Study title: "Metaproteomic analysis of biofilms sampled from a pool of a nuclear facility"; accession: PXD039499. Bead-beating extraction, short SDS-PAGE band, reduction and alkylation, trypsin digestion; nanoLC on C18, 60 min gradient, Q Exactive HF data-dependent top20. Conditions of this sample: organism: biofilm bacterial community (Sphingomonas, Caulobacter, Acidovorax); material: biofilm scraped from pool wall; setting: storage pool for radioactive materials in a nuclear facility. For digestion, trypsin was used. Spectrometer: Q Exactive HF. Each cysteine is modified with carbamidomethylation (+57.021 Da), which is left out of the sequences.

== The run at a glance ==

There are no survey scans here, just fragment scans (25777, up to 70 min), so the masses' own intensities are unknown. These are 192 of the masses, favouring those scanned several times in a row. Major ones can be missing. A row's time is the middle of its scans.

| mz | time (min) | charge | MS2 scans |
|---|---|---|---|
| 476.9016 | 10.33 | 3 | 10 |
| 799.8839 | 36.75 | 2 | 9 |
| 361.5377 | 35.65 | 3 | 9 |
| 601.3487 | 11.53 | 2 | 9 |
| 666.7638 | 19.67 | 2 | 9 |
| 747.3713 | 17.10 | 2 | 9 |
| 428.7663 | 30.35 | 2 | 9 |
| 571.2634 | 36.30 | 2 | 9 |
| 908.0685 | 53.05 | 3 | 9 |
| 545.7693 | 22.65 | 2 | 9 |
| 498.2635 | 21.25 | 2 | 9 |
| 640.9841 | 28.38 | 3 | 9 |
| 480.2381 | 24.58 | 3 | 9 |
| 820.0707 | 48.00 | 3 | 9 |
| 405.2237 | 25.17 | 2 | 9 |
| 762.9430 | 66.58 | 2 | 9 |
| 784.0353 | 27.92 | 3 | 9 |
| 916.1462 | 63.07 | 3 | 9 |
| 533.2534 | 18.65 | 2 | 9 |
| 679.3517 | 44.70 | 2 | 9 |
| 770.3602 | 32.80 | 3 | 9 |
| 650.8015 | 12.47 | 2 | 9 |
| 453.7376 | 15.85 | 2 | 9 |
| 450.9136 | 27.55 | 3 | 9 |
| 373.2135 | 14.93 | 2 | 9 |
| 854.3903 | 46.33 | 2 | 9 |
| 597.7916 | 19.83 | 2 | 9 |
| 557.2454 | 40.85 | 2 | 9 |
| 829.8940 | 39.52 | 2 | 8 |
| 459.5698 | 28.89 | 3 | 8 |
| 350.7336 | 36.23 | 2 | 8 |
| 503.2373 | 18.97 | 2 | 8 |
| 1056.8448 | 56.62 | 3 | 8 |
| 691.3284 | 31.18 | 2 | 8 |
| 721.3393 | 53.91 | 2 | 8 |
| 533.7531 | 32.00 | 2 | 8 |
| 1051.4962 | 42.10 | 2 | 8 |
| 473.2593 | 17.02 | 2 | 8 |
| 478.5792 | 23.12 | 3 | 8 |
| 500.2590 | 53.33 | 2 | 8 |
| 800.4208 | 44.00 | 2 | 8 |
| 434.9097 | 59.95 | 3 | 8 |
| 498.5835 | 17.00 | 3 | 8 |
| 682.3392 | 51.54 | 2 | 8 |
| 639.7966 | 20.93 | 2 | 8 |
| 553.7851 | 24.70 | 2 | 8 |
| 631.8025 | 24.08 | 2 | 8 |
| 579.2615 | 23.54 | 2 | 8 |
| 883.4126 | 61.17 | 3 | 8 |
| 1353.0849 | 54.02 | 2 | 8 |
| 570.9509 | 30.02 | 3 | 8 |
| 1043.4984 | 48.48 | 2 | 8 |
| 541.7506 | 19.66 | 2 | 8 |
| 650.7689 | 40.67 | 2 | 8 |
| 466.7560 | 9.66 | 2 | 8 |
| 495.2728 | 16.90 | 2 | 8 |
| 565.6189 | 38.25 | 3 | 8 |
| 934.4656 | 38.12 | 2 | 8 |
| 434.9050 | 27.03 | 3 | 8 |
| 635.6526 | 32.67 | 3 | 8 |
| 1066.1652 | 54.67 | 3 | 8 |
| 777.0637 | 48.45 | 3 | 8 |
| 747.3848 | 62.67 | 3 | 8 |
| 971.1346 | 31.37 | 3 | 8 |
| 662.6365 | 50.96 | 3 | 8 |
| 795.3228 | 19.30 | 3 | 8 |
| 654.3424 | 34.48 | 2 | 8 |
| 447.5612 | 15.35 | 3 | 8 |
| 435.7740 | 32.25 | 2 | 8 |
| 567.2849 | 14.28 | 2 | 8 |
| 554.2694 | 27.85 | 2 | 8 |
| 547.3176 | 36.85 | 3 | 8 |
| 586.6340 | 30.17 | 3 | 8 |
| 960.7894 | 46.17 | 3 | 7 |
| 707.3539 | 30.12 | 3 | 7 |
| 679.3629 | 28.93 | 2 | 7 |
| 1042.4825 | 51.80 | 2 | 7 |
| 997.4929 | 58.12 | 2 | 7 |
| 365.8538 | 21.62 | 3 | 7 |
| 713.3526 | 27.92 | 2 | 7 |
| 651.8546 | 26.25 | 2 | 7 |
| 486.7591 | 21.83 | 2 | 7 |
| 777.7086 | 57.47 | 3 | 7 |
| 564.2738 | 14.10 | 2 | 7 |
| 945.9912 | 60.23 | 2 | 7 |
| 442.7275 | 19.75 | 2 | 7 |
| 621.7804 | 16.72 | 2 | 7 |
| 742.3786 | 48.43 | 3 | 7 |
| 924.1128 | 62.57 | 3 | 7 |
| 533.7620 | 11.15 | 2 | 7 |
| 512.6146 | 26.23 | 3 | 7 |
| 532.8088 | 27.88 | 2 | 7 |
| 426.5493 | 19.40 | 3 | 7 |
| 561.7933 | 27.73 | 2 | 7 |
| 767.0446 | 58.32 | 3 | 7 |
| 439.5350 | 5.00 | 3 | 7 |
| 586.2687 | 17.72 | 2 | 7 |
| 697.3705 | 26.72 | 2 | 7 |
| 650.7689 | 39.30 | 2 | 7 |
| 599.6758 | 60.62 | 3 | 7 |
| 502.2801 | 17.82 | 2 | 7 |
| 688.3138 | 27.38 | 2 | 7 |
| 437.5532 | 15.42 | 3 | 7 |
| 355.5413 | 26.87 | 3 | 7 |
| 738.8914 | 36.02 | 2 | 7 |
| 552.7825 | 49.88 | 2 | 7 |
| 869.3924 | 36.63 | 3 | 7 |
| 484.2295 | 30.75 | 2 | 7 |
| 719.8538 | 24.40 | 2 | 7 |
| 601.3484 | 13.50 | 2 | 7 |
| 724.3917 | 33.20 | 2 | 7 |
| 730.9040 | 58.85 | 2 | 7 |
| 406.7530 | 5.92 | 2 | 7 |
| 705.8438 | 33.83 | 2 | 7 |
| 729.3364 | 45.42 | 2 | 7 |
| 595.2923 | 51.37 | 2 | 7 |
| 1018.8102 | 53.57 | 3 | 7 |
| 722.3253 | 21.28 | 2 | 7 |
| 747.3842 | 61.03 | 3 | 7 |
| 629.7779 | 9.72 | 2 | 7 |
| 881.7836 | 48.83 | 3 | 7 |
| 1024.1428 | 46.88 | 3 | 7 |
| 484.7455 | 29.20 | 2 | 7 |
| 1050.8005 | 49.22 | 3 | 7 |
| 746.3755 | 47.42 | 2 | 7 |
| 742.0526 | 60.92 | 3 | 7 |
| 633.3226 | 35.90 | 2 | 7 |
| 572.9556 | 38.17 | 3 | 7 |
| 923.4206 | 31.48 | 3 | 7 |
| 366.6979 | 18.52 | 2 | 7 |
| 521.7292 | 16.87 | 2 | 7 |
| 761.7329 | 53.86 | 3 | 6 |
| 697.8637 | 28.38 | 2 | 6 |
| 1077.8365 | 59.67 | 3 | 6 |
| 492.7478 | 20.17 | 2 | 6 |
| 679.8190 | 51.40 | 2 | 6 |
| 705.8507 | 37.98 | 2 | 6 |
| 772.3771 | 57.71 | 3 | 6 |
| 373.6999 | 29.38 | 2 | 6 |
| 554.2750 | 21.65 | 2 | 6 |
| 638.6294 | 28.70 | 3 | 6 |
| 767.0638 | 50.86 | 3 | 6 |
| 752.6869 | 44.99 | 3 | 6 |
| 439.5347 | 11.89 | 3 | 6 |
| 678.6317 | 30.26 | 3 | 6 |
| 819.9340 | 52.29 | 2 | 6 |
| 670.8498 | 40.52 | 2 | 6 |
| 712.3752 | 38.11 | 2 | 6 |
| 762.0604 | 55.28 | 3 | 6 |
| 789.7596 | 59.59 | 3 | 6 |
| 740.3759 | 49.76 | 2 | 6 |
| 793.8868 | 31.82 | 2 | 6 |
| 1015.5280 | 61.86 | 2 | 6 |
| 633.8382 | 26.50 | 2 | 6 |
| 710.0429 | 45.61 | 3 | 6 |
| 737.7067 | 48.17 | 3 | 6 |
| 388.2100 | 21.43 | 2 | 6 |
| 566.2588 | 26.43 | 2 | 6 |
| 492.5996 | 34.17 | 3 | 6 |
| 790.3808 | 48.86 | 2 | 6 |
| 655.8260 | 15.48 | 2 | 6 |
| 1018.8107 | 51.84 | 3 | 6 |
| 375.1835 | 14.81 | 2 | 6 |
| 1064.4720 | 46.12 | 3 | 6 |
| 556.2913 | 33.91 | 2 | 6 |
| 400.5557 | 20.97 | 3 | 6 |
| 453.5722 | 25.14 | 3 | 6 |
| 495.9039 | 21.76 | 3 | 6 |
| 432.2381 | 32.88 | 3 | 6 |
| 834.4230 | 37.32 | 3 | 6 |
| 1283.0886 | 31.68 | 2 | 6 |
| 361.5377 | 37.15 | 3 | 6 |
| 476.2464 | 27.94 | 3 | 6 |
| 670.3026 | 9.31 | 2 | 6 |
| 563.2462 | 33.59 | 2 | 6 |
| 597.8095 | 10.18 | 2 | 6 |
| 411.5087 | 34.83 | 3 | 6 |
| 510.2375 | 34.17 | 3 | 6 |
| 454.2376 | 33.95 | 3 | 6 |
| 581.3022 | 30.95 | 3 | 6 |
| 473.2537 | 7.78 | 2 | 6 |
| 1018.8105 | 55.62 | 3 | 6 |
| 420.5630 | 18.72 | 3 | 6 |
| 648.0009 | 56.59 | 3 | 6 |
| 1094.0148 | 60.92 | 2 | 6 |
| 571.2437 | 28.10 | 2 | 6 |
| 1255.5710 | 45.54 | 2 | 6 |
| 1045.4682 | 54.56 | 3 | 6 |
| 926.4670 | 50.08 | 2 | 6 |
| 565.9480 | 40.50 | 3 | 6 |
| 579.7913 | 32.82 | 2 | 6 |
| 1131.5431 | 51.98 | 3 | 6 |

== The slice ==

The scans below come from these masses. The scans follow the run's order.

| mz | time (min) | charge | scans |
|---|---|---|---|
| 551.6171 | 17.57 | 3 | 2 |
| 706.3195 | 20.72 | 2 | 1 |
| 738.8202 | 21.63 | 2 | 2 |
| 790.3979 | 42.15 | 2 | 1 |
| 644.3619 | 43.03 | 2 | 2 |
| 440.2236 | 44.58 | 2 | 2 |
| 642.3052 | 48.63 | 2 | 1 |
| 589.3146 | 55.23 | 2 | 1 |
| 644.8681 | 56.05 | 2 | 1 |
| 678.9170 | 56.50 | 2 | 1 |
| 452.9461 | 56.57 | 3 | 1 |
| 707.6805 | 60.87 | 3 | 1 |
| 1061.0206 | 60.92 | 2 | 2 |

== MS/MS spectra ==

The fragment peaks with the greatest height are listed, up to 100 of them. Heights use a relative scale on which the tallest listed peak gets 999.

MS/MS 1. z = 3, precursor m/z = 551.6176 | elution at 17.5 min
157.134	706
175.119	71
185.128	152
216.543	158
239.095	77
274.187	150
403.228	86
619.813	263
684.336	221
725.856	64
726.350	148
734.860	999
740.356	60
Interpreted peaks:
  734.860 y12²⁺
  157.134 a2
  619.813 y10²⁺
  684.336 y11²⁺
  185.128 b2
  274.187 y2
  726.350 y12-NH3²⁺
  403.228 y3
  175.119 y1
  725.856 y12-H2O²⁺
Candidate: AITEGLRQEHDEVR, good, 90%

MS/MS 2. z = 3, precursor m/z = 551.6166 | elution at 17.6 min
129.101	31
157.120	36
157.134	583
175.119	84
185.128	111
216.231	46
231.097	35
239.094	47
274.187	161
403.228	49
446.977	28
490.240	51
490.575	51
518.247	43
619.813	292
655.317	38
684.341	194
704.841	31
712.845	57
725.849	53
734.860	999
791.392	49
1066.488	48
The same precursor as scan 1 and at about the same time. The peaks in common include scan 1's b2, y1, y2, y3, y10²⁺, y11²⁺ and y12²⁺.
Interpreted peaks:
  734.860 y12²⁺
  157.134 a2
  619.813 y10²⁺
  684.341 y11²⁺
  274.187 y2
  185.128 b2
  175.119 y1
  725.849 y12-H2O²⁺
  490.575 y12³⁺ iso1
  490.240 y12³⁺
  403.228 y3
  791.392 y13²⁺
  518.247 y4
  655.317 y5
  231.097 int(TE)
Candidate: AITEGLRQEHDEVR, firm, 99%

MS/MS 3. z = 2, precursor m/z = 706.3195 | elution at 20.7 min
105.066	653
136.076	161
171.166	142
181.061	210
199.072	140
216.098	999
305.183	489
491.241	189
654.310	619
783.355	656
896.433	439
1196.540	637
Interpreted peaks:
  216.098 b2
  783.355 y7
  1196.540 y11
  654.310 y6
  305.183 y3
  896.433 y8
  491.241 y5
  136.076 immonium Y
  199.072 b2-NH3
Candidate: SQGDQIEYGETGK, firm, 99%

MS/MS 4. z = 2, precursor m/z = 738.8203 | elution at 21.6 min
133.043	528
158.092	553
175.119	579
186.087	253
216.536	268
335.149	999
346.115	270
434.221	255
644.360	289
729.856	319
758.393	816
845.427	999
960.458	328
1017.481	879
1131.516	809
Interpreted peaks:
  845.427 y8
  335.149 y2
  1017.481 y10
  758.393 y7
  1131.516 y11
  175.119 y1
  158.092 a2
  133.043 immonium C(cam)
  960.458 y9
  644.360 y5
  346.115 b3
  434.221 y3
  186.087 b2
Candidate: NACNGDSGGPLVCR, firm, 99%

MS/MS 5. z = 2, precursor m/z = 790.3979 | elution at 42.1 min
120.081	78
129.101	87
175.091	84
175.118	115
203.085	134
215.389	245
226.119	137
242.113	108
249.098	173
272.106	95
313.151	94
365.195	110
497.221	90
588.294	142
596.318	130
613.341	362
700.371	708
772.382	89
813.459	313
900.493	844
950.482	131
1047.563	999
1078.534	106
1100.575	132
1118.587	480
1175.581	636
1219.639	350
Interpreted peaks:
  1047.563 y10
  900.493 y9
  700.371 y7
  1118.587 y11
  613.341 y6
  1219.639 y12
  813.459 y8
  226.119 int(PQ)
  203.085 b2
  1100.575 y11-H2O
  596.318 y6-NH3
  175.118 y1
  272.106 b3-H2O
  313.151 int(SPQ)
  175.091 a2
  120.081 immonium F
Candidate: MASATAFSLSPQAAAR, firm, 99%

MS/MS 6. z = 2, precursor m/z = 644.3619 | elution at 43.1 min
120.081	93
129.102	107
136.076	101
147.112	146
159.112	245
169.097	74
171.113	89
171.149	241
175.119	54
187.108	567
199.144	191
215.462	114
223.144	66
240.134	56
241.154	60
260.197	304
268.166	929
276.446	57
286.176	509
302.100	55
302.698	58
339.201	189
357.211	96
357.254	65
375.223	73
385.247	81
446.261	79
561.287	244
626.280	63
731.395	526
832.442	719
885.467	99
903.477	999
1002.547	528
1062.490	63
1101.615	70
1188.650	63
Interpreted peaks:
  903.477 y9
  268.166 b3-H2O
  832.442 y8
  187.108 b2
  1002.547 y10
  731.395 y7
  286.176 b3
  260.197 y2
  159.112 a2
  561.287 y5
  171.149 int(VV-CO)
  199.144 int(VV)
  147.112 y1
  129.102 y1-H2O
  885.467 y9-H2O
  357.211 y3-H2O
  171.113 int(VA)
  385.247 b4
  446.261 y4
  169.097 b2-H2O
  375.223 y3
  1101.615 y11
  1188.650 y12
  302.100 int(DAD)
Candidate: VSVVATGIDADLK, firm, 99%

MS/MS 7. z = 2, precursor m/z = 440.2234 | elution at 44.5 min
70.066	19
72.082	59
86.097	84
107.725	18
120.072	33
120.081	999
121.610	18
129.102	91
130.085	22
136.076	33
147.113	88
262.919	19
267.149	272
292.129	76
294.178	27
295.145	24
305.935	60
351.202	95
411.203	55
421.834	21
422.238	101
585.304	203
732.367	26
Interpreted peaks:
  120.081 immonium F
  267.149 a2
  585.304 y5
  422.238 y4
  351.202 y3
  129.102 y1-H2O
  147.113 y1
  292.129 int(YAG)
  136.076 immonium Y
  294.178 y2
  732.367 y6
  295.145 b2
  130.085 y1-NH3
Candidate: FFYAGFK, firm, 99%

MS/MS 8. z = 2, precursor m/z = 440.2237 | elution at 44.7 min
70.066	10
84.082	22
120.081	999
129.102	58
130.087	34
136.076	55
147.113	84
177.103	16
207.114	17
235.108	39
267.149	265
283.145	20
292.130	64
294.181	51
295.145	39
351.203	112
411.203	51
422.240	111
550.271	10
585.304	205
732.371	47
The same precursor as scan 7 and at about the same time. The peaks in common include that scan's b2, y1, y2, y3, y4, y5 and y6.
Interpreted peaks:
  120.081 immonium F
  267.149 a2
  585.304 y5
  351.203 y3
  422.240 y4
  147.113 y1
  292.130 int(YAG)
  129.102 y1-H2O
  136.076 immonium Y
  294.181 y2
  732.371 y6
  295.145 b2
  235.108 int(YA)
  130.087 y1-NH3
  84.082 immonium K-NH3
  207.114 int(YA-CO)
Candidate: FFYAGFK, firm, 99%

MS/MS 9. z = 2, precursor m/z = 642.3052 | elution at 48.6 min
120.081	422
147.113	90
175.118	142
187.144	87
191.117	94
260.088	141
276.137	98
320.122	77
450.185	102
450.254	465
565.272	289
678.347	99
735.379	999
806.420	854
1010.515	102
Interpreted peaks:
  735.379 y7
  806.420 y8
  450.254 y4
  120.081 immonium F
  565.272 y5
  175.118 y1
  260.088 int(SDG)
  1010.515 y10
  678.347 y6
  320.122 int(DGF)
Candidate: ASDGFAGIDGAFR, firm, 99%

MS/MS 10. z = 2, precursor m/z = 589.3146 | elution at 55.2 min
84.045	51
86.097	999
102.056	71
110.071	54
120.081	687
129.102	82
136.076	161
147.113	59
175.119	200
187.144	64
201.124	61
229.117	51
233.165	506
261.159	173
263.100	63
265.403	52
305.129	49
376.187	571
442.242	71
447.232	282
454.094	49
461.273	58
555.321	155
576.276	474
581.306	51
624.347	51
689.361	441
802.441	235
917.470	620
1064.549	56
Interpreted peaks:
  86.097 immonium L/I
  120.081 immonium F
  917.470 y8
  376.187 b3
  233.165 a2
  576.276 y5
  689.361 y6
  447.232 y4
  802.441 b7
  175.119 y1
  261.159 b2
  102.056 immonium E
  201.124 int(DL-CO)
  1064.549 y9
  229.117 int(DL)
  84.045 immonium E-H2O
Candidate: LFDLLEANSR, firm, 99%

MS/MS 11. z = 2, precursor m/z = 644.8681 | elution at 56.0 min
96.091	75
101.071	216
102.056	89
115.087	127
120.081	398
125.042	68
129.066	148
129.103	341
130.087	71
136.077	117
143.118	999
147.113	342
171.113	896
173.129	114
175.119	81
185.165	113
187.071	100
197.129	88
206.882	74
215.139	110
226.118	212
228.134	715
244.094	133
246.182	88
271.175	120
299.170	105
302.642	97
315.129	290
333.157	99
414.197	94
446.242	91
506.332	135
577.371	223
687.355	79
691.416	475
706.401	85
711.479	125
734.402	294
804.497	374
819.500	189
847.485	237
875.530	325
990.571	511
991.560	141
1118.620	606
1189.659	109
Interpreted peaks:
  143.118 a2
  171.113 b2
  228.134 b3
  1118.620 y11
  990.571 y9
  691.416 y6
  120.081 immonium F
  804.497 y7
  147.113 y1
  129.103 y1-H2O
  875.530 y8
  315.129 int(AGAD)
  577.371 y5
  101.071 int(AG-CO)
  129.066 int(AG)
  506.332 y4
  244.094 int(GAD)
  271.175 a4
  1189.659 y12
  299.170 b4
  187.071 int(AD)
  333.157 int(NAF)
  414.197 b5
  446.242 int(LNAF)
  246.182 y2
  130.087 y1-NH3
Candidate: VAGADALNAFLVK, firm, 99%

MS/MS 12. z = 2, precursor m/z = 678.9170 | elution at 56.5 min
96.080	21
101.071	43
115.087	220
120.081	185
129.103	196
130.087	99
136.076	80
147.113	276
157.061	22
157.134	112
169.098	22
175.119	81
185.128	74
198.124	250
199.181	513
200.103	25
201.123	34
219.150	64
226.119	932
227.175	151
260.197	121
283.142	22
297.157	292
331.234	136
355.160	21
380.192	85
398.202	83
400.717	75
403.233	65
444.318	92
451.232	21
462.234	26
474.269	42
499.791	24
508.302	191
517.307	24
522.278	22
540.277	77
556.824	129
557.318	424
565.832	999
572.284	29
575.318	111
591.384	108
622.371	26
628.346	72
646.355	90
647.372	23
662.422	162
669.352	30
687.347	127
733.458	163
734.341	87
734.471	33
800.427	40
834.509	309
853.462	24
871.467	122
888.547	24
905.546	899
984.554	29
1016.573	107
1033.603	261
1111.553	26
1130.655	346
Interpreted peaks:
  565.832 y11²⁺
  226.119 int(PQ)
  905.546 y9
  199.181 a2
  557.318 y11-NH3²⁺
  1130.655 y11
  834.509 y8
  297.157 int(PQA)
  147.113 y1
  1033.603 y10
  198.124 int(PQ-CO)
  129.103 y1-H2O
  508.302 y10-H2O²⁺
  120.081 immonium F
  733.458 y7
  662.422 y6
  227.175 b2
  331.234 y3
  556.824 y11-H2O²⁺
  260.197 y2
  157.134 int(LA-CO)
  591.384 y5
  1016.573 y10-NH3
  130.087 y1-NH3
  444.318 y4
  398.202 int(PQAT)
  540.277 int(PQATAA)
  185.128 int(LA)
  403.233 int(AAFL)
  101.071 immonium Q
  622.371 y12²⁺
  200.103 int(QA)
  517.307 y10²⁺
Candidate: ILPQATAAFLAIK, firm, 99%

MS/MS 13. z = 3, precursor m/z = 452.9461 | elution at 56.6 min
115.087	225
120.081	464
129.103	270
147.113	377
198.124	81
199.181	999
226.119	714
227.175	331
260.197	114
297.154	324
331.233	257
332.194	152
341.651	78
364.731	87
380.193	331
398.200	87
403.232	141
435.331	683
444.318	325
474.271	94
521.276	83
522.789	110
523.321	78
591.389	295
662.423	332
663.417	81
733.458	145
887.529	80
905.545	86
Same neutral mass as scan 12, in a different charge state and at about the same time. Shared peaks include scan 12's y1, y2, y3, y4, y5, y6, y7 and y9.
Interpreted peaks:
  199.181 a2
  226.119 int(PQ)
  120.081 immonium F
  147.113 y1
  662.423 y6
  227.175 b2
  444.318 y4
  297.154 int(PQA)
  591.389 y5
  129.103 y1-H2O
  331.233 y3
  332.194 int(AFL)
  733.458 y7
  403.232 int(AAFL)
  260.197 y2
  398.200 int(PQAT)
  905.545 y9
  198.124 int(PQ-CO)
  887.529 y9-H2O
  523.321 b5
Candidate: ILPQATAAFLAIK, firm, 99%

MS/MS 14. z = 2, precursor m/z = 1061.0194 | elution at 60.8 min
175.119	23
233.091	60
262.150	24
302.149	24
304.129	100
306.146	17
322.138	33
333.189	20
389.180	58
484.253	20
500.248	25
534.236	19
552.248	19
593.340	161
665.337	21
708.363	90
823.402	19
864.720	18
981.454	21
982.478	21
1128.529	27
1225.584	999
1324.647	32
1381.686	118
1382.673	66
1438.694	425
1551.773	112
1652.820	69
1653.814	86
Interpreted peaks:
  1225.584 y11
  1438.694 y14
  593.340 y5
  1381.686 y13
  1551.773 y15
  304.129 b3-H2O
  708.363 y6
  1653.814 y16 iso1
  1652.820 y16
  233.091 b2-H2O
  322.138 b3
  1324.647 y12
  1128.529 y10
  262.150 y2
  175.119 y1
  665.337 b6-H2O
  981.454 y9
  333.189 y3
  823.402 y7
  552.248 b5-H2O
  306.146 int(SAF)
Candidate: YSAFTIGGVPFSADDFLASR, firm, 99%

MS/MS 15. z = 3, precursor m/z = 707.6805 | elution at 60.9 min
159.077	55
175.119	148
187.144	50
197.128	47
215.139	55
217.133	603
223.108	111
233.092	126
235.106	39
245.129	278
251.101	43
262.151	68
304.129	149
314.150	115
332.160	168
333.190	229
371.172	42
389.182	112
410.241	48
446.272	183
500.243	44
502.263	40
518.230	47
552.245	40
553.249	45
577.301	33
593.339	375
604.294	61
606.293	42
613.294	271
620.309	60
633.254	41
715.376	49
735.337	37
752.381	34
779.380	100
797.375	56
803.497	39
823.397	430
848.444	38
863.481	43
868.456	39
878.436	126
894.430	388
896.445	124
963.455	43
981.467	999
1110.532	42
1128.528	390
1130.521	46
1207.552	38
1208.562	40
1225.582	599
Same neutral mass as scan 14, in a different charge state and at about the same time. Shared peaks include that scan's y1, y2, y3, y5, y7, y9, y10 and y11.
Interpreted peaks:
  981.467 y9
  217.133 int(PF-CO)
  1225.582 y11
  823.397 y7
  1128.528 y10
  894.430 y8
  593.339 y5
  245.129 int(PF)
  613.294 y11²⁺
  333.190 y3
  446.272 y4
  332.160 int(PFS)
  304.129 b3-H2O
  175.119 y1
  878.436 b9-H2O
  233.092 b2-H2O
  896.445 b9
  314.150 int(PFS-H2O)
  223.108 a2
  779.380 b8-H2O
  262.151 y2
  604.294 y11-H2O²⁺
  797.375 b8
  159.077 int(SA)
  215.139 int(TI)
  187.144 int(TI-CO)
  197.128 int(VP)
  963.455 y9-H2O
  251.101 b2
  1110.532 y10-H2O
  633.254 int(PFSADD)
  552.245 b5-H2O
  1208.562 y11-NH3
  235.106 int(FS)
  868.456 a9
Candidate: YSAFTIGGVPFSADDFLASR, firm, 99%

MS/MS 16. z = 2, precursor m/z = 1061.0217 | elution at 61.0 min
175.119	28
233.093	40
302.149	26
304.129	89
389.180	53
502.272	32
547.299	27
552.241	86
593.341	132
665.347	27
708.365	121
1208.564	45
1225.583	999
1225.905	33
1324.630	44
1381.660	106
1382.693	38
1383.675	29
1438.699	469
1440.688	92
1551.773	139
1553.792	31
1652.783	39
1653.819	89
The same precursor as scan 14 and at about the same time. The peaks in common include scan 14's y1, y5, y6, y11, y12, y13, y14 and y15.
Interpreted peaks:
  1225.583 y11
  1438.699 y14
  1551.773 y15
  593.341 y5
  708.365 y6
  1381.660 y13
  304.129 b3-H2O
  552.241 b5-H2O
  1208.564 y11-NH3
  1324.630 y12
  233.093 b2-H2O
  175.119 y1
Candidate: YSAFTIGGVPFSADDFLASR, good, 90%

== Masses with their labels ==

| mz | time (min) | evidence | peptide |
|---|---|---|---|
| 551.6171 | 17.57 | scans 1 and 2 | AITEGLRQEHDEVR |
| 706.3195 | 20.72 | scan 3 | SQGDQIEYGETGK |
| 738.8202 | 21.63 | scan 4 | NACNGDSGGPLVCR |
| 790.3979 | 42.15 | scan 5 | MASATAFSLSPQAAAR |
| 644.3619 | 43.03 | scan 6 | VSVVATGIDADLK |
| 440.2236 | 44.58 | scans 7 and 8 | FFYAGFK |
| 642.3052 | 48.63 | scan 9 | ASDGFAGIDGAFR |
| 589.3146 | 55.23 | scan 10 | LFDLLEANSR |
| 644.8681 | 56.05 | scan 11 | VAGADALNAFLVK |
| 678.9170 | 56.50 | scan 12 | ILPQATAAFLAIK |
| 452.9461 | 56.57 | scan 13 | ILPQATAAFLAIK |
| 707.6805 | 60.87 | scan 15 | YSAFTIGGVPFSADDFLASR |
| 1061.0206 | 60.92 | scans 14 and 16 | YSAFTIGGVPFSADDFLASR |